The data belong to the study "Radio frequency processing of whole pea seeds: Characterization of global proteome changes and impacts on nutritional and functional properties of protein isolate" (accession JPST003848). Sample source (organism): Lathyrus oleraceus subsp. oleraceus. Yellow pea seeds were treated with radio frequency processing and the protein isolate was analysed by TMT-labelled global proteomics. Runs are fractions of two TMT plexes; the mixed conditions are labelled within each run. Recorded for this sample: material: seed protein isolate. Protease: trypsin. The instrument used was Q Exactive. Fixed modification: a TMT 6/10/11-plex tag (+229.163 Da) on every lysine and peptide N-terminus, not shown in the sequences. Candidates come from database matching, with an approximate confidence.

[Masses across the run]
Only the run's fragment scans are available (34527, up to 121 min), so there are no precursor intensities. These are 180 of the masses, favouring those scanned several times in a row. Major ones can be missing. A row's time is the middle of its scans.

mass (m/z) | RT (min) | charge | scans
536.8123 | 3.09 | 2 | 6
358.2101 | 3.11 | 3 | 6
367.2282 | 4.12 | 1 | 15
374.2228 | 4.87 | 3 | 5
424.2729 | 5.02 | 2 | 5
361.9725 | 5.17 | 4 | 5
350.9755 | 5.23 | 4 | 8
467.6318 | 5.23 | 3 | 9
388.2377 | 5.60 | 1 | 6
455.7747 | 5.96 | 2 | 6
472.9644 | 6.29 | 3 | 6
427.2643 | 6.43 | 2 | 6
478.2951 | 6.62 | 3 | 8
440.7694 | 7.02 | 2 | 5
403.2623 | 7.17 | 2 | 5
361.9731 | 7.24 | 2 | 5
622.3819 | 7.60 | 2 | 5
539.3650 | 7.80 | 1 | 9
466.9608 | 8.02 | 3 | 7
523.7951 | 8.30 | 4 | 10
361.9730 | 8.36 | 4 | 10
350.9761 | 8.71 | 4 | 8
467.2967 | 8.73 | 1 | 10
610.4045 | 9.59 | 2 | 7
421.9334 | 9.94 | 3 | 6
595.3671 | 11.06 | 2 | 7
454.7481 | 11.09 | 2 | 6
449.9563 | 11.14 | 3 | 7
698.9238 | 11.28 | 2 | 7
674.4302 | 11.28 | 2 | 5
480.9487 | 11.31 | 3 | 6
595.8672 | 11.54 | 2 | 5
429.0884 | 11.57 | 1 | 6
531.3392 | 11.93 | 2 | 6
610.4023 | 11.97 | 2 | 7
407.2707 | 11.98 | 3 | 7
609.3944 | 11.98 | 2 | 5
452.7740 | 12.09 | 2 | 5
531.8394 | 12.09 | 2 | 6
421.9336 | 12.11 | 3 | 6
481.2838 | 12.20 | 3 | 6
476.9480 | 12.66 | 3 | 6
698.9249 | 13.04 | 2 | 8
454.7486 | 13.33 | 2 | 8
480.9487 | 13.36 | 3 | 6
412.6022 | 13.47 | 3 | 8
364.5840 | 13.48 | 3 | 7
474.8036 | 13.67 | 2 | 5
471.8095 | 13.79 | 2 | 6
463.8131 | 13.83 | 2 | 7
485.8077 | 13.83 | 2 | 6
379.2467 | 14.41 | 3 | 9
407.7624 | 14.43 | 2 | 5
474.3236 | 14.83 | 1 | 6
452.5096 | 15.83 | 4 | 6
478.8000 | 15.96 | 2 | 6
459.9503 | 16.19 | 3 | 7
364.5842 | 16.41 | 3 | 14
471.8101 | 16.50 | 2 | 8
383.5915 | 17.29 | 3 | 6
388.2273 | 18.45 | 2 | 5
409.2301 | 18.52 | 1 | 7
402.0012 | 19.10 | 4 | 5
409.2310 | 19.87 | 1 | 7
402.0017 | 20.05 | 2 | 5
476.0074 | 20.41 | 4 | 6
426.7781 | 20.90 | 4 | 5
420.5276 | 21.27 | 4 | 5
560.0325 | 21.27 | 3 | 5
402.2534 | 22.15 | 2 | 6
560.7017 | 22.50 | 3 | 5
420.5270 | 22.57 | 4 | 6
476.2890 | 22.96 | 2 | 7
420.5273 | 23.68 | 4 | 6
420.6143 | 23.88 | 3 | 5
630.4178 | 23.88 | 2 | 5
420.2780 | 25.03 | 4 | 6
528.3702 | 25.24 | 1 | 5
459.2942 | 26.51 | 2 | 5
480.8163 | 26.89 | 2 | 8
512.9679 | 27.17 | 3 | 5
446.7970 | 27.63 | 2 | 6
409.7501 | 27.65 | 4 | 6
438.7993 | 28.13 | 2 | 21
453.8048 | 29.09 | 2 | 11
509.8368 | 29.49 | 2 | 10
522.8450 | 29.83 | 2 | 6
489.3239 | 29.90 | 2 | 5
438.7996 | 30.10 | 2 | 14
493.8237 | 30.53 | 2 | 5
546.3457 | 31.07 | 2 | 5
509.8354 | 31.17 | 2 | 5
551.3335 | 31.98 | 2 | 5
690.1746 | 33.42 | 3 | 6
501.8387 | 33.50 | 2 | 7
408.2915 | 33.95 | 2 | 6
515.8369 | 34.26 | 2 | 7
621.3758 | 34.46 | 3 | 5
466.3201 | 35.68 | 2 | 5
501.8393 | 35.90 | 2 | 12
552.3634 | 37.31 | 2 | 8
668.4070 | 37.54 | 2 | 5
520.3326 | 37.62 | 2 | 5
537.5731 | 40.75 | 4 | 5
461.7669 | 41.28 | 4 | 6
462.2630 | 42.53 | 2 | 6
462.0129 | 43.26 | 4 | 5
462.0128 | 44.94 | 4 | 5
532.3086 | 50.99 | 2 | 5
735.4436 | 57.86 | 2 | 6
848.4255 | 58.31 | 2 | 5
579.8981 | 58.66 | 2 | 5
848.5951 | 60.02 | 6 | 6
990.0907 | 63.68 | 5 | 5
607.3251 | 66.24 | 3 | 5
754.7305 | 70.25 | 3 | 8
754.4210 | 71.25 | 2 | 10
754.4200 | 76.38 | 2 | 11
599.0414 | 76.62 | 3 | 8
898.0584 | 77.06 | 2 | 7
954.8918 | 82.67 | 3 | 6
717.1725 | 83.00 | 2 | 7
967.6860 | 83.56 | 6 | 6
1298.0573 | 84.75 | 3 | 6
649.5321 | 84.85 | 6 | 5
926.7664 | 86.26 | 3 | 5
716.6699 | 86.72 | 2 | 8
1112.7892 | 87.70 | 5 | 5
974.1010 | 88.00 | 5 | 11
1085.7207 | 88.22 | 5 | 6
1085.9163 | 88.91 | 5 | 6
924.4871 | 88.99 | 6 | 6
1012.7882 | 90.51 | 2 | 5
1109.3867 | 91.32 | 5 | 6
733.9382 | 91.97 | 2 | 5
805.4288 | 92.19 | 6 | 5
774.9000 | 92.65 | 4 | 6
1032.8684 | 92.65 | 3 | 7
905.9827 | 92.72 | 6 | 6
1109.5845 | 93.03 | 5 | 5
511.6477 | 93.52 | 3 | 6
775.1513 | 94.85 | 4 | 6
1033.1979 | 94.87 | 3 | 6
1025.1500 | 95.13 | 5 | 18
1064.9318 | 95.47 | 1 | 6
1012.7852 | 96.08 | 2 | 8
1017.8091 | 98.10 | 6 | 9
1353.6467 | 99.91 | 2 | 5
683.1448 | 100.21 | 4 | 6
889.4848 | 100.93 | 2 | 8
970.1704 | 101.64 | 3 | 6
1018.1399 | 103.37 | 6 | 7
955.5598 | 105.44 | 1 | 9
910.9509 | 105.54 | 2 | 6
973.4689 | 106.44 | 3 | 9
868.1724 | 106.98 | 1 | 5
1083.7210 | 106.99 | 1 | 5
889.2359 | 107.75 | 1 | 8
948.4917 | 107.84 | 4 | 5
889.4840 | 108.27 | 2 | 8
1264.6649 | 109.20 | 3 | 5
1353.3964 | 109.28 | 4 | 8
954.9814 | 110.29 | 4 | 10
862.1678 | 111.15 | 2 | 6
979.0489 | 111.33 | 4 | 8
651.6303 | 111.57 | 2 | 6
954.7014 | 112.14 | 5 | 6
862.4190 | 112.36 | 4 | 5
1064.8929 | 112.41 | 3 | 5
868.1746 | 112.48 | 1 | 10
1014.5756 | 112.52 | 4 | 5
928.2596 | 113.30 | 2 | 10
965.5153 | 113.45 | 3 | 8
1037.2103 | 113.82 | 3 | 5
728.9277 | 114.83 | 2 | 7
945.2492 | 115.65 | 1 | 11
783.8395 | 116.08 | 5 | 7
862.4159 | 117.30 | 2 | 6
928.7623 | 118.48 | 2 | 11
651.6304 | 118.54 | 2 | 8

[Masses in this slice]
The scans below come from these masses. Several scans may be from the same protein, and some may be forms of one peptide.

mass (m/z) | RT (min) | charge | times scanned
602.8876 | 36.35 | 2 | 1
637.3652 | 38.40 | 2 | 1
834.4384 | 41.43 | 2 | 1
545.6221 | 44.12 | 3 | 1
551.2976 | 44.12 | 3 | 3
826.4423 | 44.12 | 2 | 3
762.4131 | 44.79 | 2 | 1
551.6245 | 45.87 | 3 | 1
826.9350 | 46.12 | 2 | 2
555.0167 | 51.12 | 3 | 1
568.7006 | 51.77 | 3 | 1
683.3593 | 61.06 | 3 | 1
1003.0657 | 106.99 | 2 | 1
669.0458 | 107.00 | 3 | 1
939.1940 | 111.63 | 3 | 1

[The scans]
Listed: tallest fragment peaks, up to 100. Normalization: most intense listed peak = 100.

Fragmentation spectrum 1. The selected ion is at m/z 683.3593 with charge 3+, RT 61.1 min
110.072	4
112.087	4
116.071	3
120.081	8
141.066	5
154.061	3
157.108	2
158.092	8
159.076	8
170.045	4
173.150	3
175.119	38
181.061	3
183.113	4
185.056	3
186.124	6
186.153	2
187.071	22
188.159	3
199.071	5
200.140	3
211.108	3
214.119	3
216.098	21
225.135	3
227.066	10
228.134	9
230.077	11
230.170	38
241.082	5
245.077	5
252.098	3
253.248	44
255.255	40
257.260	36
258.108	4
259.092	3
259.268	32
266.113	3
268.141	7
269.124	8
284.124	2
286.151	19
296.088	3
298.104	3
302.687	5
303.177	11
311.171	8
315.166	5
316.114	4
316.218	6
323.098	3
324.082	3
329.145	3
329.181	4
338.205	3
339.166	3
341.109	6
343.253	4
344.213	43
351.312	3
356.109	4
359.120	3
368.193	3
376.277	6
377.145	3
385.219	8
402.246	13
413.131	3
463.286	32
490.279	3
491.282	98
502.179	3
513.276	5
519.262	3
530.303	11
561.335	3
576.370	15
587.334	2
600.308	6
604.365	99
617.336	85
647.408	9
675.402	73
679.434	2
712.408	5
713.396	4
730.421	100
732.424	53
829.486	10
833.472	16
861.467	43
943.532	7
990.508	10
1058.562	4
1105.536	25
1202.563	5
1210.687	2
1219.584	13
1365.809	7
Proposed peptides:
#1 NFLAGEEDNVISQVQR (0.99)
What each peak is: immonium R-NH3 at 112.087, immonium F at 120.081, y1-H2O at 157.108, y1-NH3 at 158.092, internal GE-CO at 159.076, y1 at 175.119, internal NV-CO at 186.124, internal GE at 187.071, internal QV-CO at 200.140, internal NV at 214.119, internal SQ at 216.098, internal ED-H2O at 227.066, internal QV at 228.134, internal DN at 230.077, intact tag at 230.170, internal EE-H2O at 241.082, internal ED at 245.077, internal AGE at 258.108, internal EE at 259.092, y2-NH3 at 286.151, internal GEE-H2O at 298.104, y2 at 303.177, internal ISQ-H2O at 311.171, internal SQV at 315.166, internal GEE at 316.114, a1 at 316.218, internal DNV at 329.145, internal ISQ at 329.181, internal EDN-H2O at 341.109, b1 at 344.213, internal EDN at 359.120, y3-NH3 at 385.219, y3 at 402.246, a2 at 463.286, b2 at 491.282, y4-NH3 at 513.276, y4 at 530.303, a3 at 576.370, b3-NH3 at 587.334, y5-NH3 at 600.308, b3 at 604.365, y5 at 617.336, a4 at 647.408, b4 at 675.402, y6-H2O at 712.408, y6-NH3 at 713.396, y6 at 730.421, b5 at 732.424, y7 at 829.486, a6 at 833.472, b6 at 861.467, y8 at 943.532, b7 at 990.508, y9 at 1058.562, b8 at 1105.536, b9-NH3 at 1202.563, b9 at 1219.584

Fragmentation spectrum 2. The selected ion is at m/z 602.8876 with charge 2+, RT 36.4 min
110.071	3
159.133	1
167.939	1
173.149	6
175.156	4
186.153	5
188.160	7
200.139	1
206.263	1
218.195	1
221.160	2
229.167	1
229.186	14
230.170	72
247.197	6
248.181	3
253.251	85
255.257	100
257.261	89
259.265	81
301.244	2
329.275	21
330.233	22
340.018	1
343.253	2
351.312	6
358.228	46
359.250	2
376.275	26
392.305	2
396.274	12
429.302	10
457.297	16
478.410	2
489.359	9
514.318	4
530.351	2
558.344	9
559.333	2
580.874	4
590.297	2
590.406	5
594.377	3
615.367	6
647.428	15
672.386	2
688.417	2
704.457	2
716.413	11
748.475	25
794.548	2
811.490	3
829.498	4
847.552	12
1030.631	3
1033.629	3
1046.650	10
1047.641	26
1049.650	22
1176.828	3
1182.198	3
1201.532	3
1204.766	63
Proposed peptides:
#1 QVTGTLK (0.99)
What each peak is: intact tag at 230.170, a1 at 330.233, b1 at 358.228, y1-NH3 at 359.250, y1 at 376.275, a2 at 429.302, b2 at 457.297, y2 at 489.359, a3 at 530.351, b3 at 558.344, y3 at 590.406, precursor-NH3 2+ at 594.377, b4 at 615.367, y4 at 647.428, a5 at 688.417, b5 at 716.413, y5 at 748.475, b6-H2O at 811.490, b6 at 829.498, y6 at 847.552, precursor at 1204.766

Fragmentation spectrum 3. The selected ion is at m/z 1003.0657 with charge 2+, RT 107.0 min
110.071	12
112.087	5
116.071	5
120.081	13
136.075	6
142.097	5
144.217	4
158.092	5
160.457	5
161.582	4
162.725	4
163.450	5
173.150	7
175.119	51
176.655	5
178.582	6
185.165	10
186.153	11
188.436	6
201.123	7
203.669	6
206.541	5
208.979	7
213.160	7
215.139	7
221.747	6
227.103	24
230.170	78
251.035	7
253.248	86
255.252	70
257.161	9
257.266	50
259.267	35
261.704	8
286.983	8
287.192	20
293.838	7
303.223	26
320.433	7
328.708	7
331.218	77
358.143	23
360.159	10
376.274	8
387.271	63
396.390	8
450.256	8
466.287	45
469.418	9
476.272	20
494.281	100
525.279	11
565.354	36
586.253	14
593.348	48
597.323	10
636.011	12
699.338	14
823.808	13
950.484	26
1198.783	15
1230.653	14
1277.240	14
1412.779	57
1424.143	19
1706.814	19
Proposed peptides:
#1 TYVPEMVELLVDIVR (0.90)
What each peak is: immonium R-NH3 at 112.087, immonium Y at 136.075, y1-NH3 at 158.092, y1 at 175.119, internal LV-CO at 185.165, internal LV at 213.160, internal PE at 227.103, intact tag at 230.170, y2-NH3 at 257.161, a1 at 303.223, b1 at 331.218, internal PEM at 358.143, internal EMV at 360.159, y3 at 387.271, a2 at 466.287, b2-H2O at 476.272, b2 at 494.281, a3 at 565.354, internal PEMVE at 586.253, b3 at 593.348, internal PEMVEL at 699.338, b6 at 950.484, y12 at 1412.779

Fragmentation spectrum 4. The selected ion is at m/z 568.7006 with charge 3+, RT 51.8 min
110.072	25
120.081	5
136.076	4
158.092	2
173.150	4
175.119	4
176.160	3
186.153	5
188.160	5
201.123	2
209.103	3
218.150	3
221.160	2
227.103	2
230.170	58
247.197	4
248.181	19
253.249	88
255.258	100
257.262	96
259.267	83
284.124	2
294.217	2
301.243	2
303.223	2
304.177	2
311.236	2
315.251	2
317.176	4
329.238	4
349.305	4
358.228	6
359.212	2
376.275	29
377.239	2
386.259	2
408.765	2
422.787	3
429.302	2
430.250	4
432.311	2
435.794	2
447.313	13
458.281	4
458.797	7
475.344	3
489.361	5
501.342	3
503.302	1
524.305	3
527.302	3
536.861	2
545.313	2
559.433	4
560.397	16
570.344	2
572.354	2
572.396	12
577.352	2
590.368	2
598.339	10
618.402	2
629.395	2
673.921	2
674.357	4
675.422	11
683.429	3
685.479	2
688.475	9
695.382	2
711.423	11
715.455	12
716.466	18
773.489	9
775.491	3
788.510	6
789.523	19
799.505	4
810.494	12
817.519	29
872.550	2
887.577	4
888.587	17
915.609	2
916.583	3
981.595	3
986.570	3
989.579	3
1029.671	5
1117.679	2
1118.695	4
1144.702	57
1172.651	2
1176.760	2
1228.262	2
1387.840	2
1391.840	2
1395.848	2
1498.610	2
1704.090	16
Proposed peptides:
#1 KETVLDLAK (0.99)
What each peak is: intact tag at 230.170, b1 2+ at 294.217, y1 at 376.275, y2-H2O at 429.302, y2 at 447.313, b4 2+ at 458.797, a1 at 559.433, y3 at 560.397, b7 2+ at 629.395, y4 at 675.422, a2 at 688.475, b2 at 716.466, y5 at 788.510, a3 at 789.523, b3-H2O at 799.505, b3 at 817.519, y6 at 887.577, a4 at 888.587, b4 at 916.583, b5 at 1029.671, b6 at 1144.702, precursor at 1704.090

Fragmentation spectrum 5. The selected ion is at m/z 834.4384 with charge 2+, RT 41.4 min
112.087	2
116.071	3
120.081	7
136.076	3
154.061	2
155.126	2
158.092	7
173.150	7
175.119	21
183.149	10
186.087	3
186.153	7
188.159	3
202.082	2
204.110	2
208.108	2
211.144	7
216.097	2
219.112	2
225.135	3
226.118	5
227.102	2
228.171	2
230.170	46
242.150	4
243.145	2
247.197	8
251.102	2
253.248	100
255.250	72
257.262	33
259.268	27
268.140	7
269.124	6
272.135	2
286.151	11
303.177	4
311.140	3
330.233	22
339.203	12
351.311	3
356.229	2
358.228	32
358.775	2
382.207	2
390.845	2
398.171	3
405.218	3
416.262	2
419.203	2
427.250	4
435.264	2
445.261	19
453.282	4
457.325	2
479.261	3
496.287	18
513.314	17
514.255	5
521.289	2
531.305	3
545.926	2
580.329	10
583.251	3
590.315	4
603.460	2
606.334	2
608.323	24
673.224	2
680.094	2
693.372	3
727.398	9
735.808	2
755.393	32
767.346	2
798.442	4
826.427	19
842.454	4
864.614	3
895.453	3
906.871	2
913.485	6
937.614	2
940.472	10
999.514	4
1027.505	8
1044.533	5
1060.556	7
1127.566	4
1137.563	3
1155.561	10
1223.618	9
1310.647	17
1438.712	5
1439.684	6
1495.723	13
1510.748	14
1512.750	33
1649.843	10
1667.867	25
Proposed peptides: unidentified

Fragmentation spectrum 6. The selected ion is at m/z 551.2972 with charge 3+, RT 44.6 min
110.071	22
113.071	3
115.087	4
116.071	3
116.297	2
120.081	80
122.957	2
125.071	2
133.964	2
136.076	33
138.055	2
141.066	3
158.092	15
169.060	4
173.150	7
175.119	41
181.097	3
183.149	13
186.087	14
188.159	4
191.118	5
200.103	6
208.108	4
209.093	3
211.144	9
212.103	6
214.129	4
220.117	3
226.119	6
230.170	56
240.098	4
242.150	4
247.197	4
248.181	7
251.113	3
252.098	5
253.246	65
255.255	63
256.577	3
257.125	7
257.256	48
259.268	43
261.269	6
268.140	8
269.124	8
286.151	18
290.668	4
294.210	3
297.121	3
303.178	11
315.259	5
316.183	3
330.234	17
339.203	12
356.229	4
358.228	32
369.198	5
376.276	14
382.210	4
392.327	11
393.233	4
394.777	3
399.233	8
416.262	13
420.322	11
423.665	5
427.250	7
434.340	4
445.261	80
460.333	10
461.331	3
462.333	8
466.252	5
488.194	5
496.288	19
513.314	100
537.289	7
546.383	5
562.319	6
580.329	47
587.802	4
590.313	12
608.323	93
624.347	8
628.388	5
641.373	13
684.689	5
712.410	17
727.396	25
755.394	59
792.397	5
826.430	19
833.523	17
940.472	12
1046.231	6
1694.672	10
Proposed peptides:
#1 QSYFANAQPLQR (0.99)
What each peak is: immonium F at 120.081, immonium Y at 136.076, y1-NH3 at 158.092, y1 at 175.119, internal PL-CO at 183.149, internal AN at 186.087, internal AQ at 200.103, internal PL at 211.144, internal QP at 226.119, intact tag at 230.170, internal LQ at 242.150, internal ANA at 257.125, y2-NH3 at 286.151, y2 at 303.178, a1 at 330.234, internal QPL at 339.203, b1 at 358.228, y3-NH3 at 399.233, y3 at 416.262, b2-H2O at 427.250, b2 at 445.261, y4-NH3 at 496.288, y4 at 513.314, a3 at 580.329, b3-H2O at 590.313, b3 at 608.323, y5-NH3 at 624.347, y5 at 641.373, y6 at 712.410, a4 at 727.396, b4 at 755.394, b5 at 826.430, b6 at 940.472

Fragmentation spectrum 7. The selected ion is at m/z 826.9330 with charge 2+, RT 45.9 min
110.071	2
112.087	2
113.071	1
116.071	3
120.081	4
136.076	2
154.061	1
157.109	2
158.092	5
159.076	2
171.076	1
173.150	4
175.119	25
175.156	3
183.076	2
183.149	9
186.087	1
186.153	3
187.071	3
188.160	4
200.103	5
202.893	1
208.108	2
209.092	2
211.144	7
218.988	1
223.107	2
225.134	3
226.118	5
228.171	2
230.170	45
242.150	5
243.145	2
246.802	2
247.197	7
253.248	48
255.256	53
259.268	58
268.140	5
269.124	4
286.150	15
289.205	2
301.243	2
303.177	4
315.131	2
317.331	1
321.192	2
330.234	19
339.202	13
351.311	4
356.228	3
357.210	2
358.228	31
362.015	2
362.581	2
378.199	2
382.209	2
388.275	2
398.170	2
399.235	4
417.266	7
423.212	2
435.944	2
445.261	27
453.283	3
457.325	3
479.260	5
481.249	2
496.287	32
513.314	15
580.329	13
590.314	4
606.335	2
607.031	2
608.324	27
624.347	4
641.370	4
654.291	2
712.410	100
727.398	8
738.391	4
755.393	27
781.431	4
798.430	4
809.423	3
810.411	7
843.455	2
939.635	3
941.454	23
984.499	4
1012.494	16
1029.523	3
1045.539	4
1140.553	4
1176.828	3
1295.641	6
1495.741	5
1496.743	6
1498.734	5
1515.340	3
Compared with scan 6, the neutral mass is about 0.98 Da heavier. Shared peaks include that scan's b2, b3, b4, y1, y2, y4, y5 and y6. Moved by the same mass: scan 6's b6 to 941.454.
Proposed peptides:
#1 QSYFAN[+0.9840]AQPLQR (0.99)
What each peak is: immonium R-NH3 at 112.087, immonium F at 120.081, immonium Y at 136.076, y1-H2O at 157.109, y1-NH3 at 158.092, internal AN[+0.9840]-CO at 159.076, y1 at 175.119, internal PL-CO at 183.149, internal AN[+0.9840] at 187.071, internal AQ at 200.103, internal PL at 211.144, internal QP at 226.118, intact tag at 230.170, internal LQ at 242.150, y2-NH3 at 286.150, y2 at 303.177, internal N[+0.9840]AQ at 315.131, a1 at 330.234, internal QPL at 339.202, b1 at 358.228, internal SYF at 398.170, y3-NH3 at 399.235, a2 at 417.266, b2 at 445.261, y4-NH3 at 496.287, y4 at 513.314, a3 at 580.329, b3-H2O at 590.314, b3 at 608.324, y5-NH3 at 624.347, y5 at 641.370, y6 at 712.410, a4 at 727.398, b4 at 755.393, y7-NH3 at 810.411, b6 at 941.454, a7 at 984.499, b7 at 1012.494, y9 at 1045.539, b8 at 1140.553, y11 at 1295.641

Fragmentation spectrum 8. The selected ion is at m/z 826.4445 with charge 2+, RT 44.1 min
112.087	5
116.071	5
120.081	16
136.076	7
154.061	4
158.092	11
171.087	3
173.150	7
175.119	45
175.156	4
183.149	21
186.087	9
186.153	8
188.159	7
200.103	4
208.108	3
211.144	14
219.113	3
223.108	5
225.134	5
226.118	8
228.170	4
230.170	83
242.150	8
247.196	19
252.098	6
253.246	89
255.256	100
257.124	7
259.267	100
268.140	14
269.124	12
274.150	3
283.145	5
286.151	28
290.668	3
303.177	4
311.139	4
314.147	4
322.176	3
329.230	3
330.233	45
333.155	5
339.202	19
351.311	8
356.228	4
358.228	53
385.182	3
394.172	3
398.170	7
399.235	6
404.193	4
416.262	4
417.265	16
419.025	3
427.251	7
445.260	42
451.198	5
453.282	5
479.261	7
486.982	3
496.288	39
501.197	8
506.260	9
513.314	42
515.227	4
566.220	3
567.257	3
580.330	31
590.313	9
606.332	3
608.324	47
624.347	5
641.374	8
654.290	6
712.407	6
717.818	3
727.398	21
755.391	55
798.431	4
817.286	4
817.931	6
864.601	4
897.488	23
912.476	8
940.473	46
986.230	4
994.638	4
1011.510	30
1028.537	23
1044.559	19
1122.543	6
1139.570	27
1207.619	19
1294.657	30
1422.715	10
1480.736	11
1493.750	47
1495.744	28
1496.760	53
Same neutral mass as scan 6, at another charge. The peaks in common include scan 6's b4, b6, y1, y2, y3, y4, y5 and y6.
Proposed peptides:
#1 QSYFANAQPLQR (0.99)
What each peak is: immonium R-NH3 at 112.087, immonium F at 120.081, immonium Y at 136.076, y1-NH3 at 158.092, y1 at 175.119, internal PL-CO at 183.149, internal AN at 186.087, internal AQ at 200.103, internal PL at 211.144, internal FA at 219.113, internal QP at 226.118, intact tag at 230.170, internal LQ at 242.150, internal ANA at 257.124, internal YF-CO at 283.145, y2-NH3 at 286.151, y2 at 303.177, internal YF at 311.139, internal NAQ at 314.147, a1 at 330.233, internal FAN at 333.155, internal QPL at 339.202, b1 at 358.228, internal ANAQ at 385.182, internal SYF at 398.170, y3-NH3 at 399.235, internal FANA at 404.193, y3 at 416.262, a2 at 417.265, b2-H2O at 427.251, b2 at 445.260, y4-NH3 at 496.288, y4 at 513.314, a3 at 580.330, b3-H2O at 590.313, b3 at 608.324, y5-NH3 at 624.347, y5 at 641.374, y6 at 712.407, a4 at 727.398, b4 at 755.391, precursor-NH3 2+ at 817.931, y8 at 897.488, a6 at 912.476, b6 at 940.473, b7 at 1011.510, y9 at 1044.559, b8-NH3 at 1122.543, b8 at 1139.570, y10 at 1207.619, y11 at 1294.657

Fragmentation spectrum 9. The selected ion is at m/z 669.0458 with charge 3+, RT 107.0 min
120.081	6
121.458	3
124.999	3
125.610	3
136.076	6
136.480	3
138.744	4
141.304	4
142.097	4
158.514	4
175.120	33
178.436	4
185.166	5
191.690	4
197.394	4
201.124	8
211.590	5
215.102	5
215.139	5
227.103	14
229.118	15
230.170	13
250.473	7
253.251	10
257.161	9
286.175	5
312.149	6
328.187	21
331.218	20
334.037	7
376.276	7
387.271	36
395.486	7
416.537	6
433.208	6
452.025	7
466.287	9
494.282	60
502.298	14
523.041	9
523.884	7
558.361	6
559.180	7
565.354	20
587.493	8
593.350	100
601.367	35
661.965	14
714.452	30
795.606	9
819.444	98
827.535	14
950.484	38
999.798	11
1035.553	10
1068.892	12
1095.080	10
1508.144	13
The same neutral mass as scan 3, at another charge and at about the same time. The peaks in common include scan 3's b1, b2, b3, b6, y1 and y3.
Proposed peptides:
#1 TYVPEMVELLVDIVR (0.99)
What each peak is: immonium Y at 136.076, y1 at 175.120, internal VE-CO at 201.124, internal VD at 215.102, internal PE at 227.103, internal VE at 229.118, intact tag at 230.170, y2-NH3 at 257.161, internal LVD at 328.187, b1 at 331.218, y3 at 387.271, a2 at 466.287, b2 at 494.282, y4 at 502.298, a3 at 565.354, b3 at 593.350, y5 at 601.367, y6 at 714.452, b5 at 819.444, y7 at 827.535, b6 at 950.484

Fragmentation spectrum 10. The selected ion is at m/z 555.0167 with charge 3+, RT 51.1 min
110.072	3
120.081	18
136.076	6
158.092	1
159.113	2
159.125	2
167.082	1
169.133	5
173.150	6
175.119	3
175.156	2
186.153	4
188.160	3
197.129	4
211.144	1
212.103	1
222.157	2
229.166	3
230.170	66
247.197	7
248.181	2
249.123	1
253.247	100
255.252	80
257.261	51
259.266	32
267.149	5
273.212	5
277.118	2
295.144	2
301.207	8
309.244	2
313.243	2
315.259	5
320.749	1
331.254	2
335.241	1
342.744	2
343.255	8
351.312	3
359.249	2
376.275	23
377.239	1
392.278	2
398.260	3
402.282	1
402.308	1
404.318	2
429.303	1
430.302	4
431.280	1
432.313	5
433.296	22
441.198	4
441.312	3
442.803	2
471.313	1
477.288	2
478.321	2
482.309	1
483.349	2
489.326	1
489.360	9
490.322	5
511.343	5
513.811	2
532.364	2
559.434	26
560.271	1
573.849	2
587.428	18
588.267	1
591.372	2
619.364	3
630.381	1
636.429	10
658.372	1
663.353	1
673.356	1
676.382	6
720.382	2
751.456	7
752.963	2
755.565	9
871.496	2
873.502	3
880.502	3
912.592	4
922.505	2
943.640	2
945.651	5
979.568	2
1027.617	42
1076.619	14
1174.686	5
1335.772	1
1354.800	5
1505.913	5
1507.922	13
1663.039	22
Proposed peptides:
#1 KPVEDFLK (0.99)
What each peak is: immonium F at 120.081, intact tag at 230.170, b2 2+ at 342.744, y1-NH3 at 359.249, y1 at 376.275, b3 2+ at 392.278, internal PVED at 441.198, y2 at 489.360, a1 at 559.434, b1 at 587.428, internal PVEDF at 588.267, y3 at 636.429, y4 at 751.456, y5 at 880.502, b4 at 912.592, y6 at 979.568, b5 at 1027.617, y7 at 1076.619, b6 at 1174.686, precursor at 1663.039

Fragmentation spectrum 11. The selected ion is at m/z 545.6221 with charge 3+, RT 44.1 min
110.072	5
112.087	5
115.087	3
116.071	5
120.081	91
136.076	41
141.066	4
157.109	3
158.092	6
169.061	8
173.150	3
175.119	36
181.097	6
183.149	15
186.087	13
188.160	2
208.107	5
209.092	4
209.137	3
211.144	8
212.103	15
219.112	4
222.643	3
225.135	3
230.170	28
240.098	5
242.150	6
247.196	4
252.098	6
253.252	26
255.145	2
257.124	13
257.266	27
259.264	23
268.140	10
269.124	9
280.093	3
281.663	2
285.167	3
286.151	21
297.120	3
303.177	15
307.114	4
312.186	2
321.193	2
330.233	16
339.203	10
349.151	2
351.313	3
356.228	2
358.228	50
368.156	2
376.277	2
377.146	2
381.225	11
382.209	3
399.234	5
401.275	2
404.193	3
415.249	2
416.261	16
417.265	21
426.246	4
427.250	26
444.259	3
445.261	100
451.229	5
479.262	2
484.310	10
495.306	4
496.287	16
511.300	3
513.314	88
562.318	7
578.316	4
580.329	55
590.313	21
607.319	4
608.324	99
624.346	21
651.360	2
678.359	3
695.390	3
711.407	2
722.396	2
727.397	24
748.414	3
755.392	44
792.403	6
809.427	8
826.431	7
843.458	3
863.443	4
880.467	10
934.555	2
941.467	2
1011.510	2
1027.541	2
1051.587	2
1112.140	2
Compared with scan 6, this peptide measures about 17.03 Da lighter. The peaks in common include that scan's b2, b3, b4, b5, y1, y2, y3 and y4. Shifted by that mass: scan 6's y5 to 624.346, y6 to 695.390.
Proposed peptides:
#1 QSYFANAQ[-17.0265]PLQR (0.65)
#2 QSYFANAQPLQ[-17.0265]R (0.05)
The doubt is over which residue is modified.
What each peak is for the leading candidate: immonium R-NH3 at 112.087, immonium F at 120.081, immonium Y at 136.076, y1-H2O at 157.109, y1-NH3 at 158.092, y1 at 175.119, internal Q[-17.0265]P-CO at 181.097, internal PL-CO at 183.149, internal AN at 186.087, internal Q[-17.0265]P at 209.092, internal PL at 211.144, internal FA at 219.112, intact tag at 230.170, internal LQ at 242.150, internal ANA at 257.124, y2-H2O at 285.167, y2-NH3 at 286.151, internal NAQ[-17.0265] at 297.120, y2 at 303.177, a1 at 330.233, internal PLQ at 339.203, b1 at 358.228, internal ANAQ[-17.0265] at 368.156, y3-NH3 at 399.234, internal FANA at 404.193, y3 at 416.261, a2 at 417.265, b2-H2O at 427.250, b2 at 445.261, y4-H2O at 495.306, y4-NH3 at 496.287, y4 at 513.314, a3 at 580.329, b3-H2O at 590.313, y5-NH3 at 607.319, b3 at 608.324, y5 at 624.346, y6-NH3 at 678.359, y6 at 695.390, a4 at 727.397, b4 at 755.392, y7-NH3 at 792.403, y7 at 809.427, b5 at 826.431, y8-NH3 at 863.443, y8 at 880.467, b7 at 1011.510, y9 at 1027.541

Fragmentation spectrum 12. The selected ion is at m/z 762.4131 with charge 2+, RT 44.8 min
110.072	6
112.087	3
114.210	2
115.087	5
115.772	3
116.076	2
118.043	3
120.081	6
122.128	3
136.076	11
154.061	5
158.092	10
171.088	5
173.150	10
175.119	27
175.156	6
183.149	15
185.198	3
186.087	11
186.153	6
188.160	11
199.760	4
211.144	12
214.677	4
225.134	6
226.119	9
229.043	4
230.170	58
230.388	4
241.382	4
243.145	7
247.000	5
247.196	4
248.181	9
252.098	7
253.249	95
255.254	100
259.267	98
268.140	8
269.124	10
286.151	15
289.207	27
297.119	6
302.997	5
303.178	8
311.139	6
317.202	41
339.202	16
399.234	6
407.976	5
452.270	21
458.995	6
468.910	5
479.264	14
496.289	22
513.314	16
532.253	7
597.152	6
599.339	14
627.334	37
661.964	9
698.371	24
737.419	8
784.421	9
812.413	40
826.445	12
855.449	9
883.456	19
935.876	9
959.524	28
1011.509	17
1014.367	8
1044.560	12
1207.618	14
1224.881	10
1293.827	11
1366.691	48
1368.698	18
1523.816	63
Compared with scan 6, the neutral mass is about 128.06 Da lighter. The peaks in common include scan 6's y1, y2 and y4. Moved by the same mass: scan 6's b2 to 317.202 (b1 here), b4 to 627.334 (b3 here), b5 to 698.371 (b4 here), b6 to 812.413 (b5 here).
Proposed peptides:
#1 SYFANAQPLQR (0.99)
What each peak is: immonium R-NH3 at 112.087, immonium F at 120.081, immonium Y at 136.076, y1-NH3 at 158.092, y1 at 175.119, intact tag at 230.170, y2-NH3 at 286.151, a1 at 289.207, y2 at 303.178, b1 at 317.202, internal QPL at 339.202, y3-NH3 at 399.234, a2 at 452.270, y4-NH3 at 496.289, y4 at 513.314, a3 at 599.339, b3 at 627.334, b4 at 698.371, a5 at 784.421, b5 at 812.413, y7 at 826.445, b6 at 883.456, b7 at 1011.509, y9 at 1044.560, y10 at 1207.618, precursor at 1523.816

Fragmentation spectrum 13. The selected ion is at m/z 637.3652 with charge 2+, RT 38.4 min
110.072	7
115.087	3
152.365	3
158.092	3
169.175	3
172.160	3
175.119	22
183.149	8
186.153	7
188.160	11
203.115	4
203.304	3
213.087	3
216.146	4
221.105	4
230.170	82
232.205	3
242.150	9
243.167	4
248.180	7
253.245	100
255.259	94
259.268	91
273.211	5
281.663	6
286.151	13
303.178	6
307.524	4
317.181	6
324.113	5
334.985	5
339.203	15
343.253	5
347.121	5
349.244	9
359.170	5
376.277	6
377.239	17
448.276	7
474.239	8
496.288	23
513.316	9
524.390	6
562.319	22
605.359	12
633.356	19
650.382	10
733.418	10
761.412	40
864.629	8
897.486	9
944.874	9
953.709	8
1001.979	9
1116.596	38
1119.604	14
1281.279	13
Against scan 12, the neutral mass is about 250.10 Da lighter. The peaks in common include scan 12's y1, y2 and y4. Shifted by that mass: scan 12's b3 to 377.239 (b1 here), b4 to 448.276 (b2 here), b5 to 562.319 (b3 here), b6 to 633.356 (b4 here), b7 to 761.412 (b5 here).
Proposed peptides:
#1 FANAQPLQR (0.99)
What each peak is: y1-NH3 at 158.092, y1 at 175.119, intact tag at 230.170, y2-NH3 at 286.151, y2 at 303.178, internal QPL at 339.203, a1 at 349.244, b1 at 377.239, b2 at 448.276, y4-NH3 at 496.288, y4 at 513.316, b3 at 562.319, a4 at 605.359, b4 at 633.356, a5 at 733.418, b5 at 761.412, y8 at 897.486

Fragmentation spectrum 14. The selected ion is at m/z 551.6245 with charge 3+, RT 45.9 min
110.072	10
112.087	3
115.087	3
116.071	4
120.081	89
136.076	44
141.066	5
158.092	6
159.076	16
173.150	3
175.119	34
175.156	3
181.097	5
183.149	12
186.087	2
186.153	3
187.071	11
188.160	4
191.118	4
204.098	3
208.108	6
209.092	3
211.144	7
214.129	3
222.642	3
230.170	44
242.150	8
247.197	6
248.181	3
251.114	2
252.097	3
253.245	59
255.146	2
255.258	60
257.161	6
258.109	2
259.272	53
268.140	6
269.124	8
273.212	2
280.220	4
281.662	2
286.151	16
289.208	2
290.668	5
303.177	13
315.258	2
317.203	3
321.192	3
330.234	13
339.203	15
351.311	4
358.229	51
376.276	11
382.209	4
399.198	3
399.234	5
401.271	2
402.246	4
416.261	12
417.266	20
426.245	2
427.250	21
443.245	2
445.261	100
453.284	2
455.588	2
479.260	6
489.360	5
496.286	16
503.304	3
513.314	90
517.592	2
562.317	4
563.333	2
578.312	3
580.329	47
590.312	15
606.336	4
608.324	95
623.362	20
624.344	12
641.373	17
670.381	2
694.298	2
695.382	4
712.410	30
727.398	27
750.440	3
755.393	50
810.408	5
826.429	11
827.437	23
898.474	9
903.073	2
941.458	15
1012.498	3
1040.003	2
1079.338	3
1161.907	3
Same neutral mass as scan 7, at another charge and at about the same time. Shared peaks include scan 7's b4, b6, b7, y1, y2, y4, y5 and y6.
Proposed peptides:
#1 QSYFAN[+0.9840]AQPLQR (0.99)
What each peak is: immonium R-NH3 at 112.087, immonium F at 120.081, immonium Y at 136.076, y1-NH3 at 158.092, internal AN[+0.9840]-CO at 159.076, y1 at 175.119, internal PL-CO at 183.149, internal AN[+0.9840] at 187.071, internal PL at 211.144, intact tag at 230.170, internal LQ at 242.150, y4 2+ at 257.161, internal AN[+0.9840]A at 258.109, y2-NH3 at 286.151, y2 at 303.177, y5 2+ at 321.192, a1 at 330.234, internal QPL at 339.203, b1 at 358.229, y3-NH3 at 399.234, y3 at 416.261, a2 at 417.266, b2-H2O at 427.250, b2 at 445.261, y4-NH3 at 496.286, y4 at 513.314, a3 at 580.329, b3-H2O at 590.312, b3 at 608.324, y5-NH3 at 624.344, y5 at 641.373, y6-NH3 at 695.382, y6 at 712.410, a4 at 727.398, b4 at 755.393, y7-NH3 at 810.408, b5 at 826.429, y7 at 827.437, y8 at 898.474, b6 at 941.458, b7 at 1012.498

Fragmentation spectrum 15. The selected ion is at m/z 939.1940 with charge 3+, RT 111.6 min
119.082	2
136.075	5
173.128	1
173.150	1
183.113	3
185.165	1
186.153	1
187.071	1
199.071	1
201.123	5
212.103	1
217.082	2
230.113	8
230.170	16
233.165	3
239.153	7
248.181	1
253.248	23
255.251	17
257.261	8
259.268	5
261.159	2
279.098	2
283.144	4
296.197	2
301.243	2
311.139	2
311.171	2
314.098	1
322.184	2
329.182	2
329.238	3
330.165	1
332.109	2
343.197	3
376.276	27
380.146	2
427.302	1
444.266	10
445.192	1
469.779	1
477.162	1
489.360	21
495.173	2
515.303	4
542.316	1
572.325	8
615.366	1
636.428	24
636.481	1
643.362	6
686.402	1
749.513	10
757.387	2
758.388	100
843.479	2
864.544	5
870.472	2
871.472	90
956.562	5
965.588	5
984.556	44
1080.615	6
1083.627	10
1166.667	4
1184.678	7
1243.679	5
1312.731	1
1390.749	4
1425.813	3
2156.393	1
Proposed peptides:
#1 VDAGADLIVTQLFYDTDIFLK (0.99)
What each peak is: immonium Y at 136.075, internal VT-CO at 173.128, internal VT-H2O at 183.113, internal DA at 187.071, internal DT-H2O at 199.071, internal VT at 201.123, internal TQ-H2O at 212.103, internal DT at 217.082, internal TQ at 230.113, intact tag at 230.170, internal LF-CO at 233.165, internal LF at 261.159, internal YD at 279.098, internal FY-CO at 283.144, a1 at 301.243, internal FY at 311.139, internal VTQ-H2O at 311.171, internal DTD-H2O at 314.098, internal VTQ at 329.182, b1 at 329.238, internal TDI at 330.165, internal DTD at 332.109, internal TQL at 343.197, y1 at 376.276, internal YDT at 380.146, b2 at 444.266, internal DTDI at 445.192, y2 at 489.360, internal YDTD at 495.173, b3 at 515.303, b4 at 572.325, a5 at 615.366, y3 at 636.428, b5 at 643.362, y4 at 749.513, b6 at 758.388, a7 at 843.479, y5 at 864.544, b7 at 871.472, a8 at 956.562, y6 at 965.588, b8 at 984.556, y7 at 1080.615, b9 at 1083.627, b10-H2O at 1166.667, b10 at 1184.678, y8 at 1243.679, b11 at 1312.731, y9 at 1390.749, b12 at 1425.813

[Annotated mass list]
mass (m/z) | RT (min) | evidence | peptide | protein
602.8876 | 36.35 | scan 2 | QVTGTLK | Sm-like protein lsm7 (A0A9D5AR30)
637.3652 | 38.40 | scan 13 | FANAQPLQR | vc-2
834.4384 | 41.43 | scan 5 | no label | -
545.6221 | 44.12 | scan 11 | QSYFANAQ[-17.0265]PLQR (uncertain) | vc-2, if the peptide is right
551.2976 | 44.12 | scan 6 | QSYFANAQPLQR | vc-2
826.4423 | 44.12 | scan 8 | QSYFANAQPLQR | vc-2
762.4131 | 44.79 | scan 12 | SYFANAQPLQR | vc-2
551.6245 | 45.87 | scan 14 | QSYFAN[+0.9840]AQPLQR | vc-2
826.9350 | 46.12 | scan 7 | QSYFAN[+0.9840]AQPLQR | vc-2
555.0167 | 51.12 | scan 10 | KPVEDFLK | Complex III subunit II (A0A9D4VI25)
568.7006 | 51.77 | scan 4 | KETVLDLAK | Sm-like protein lsm7 (A0A9D5AR30)
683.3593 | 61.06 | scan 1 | NFLAGEEDNVISQVQR | vc-2
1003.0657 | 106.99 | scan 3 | TYVPEMVELLVDIVR | Complex III subunit II (A0A9D4VI25)
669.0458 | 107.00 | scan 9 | TYVPEMVELLVDIVR | Complex III subunit II (A0A9D4VI25)
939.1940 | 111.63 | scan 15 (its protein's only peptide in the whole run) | VDAGADLIVTQLFYDTDIFLK | Methylenetetrahydrofolate reductase (A0A9D5A4J3) (rests on one peptide)

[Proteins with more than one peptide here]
- Scans 1, 6, 7, 8, 12, 13 and 14: 4 peptides of Vicilin 47k (vc-2, D3VNE2). These scans cover residues 388-403 and 426-437 of its 438 residues. Scan 11 may belong here too.
- Scans 2 and 4: 2 peptides of Sm-like protein lsm7 (KIW84_044960, A0A9D5AR30). These scans cover residues 17-25 and 40-46 of its 111 residues.
- Scans 3, 9 and 10: 2 peptides of Complex III subunit II (KIW84_070535, A0A9D4VI25). These scans cover residues 169-183 and 455-462 of its 508 residues.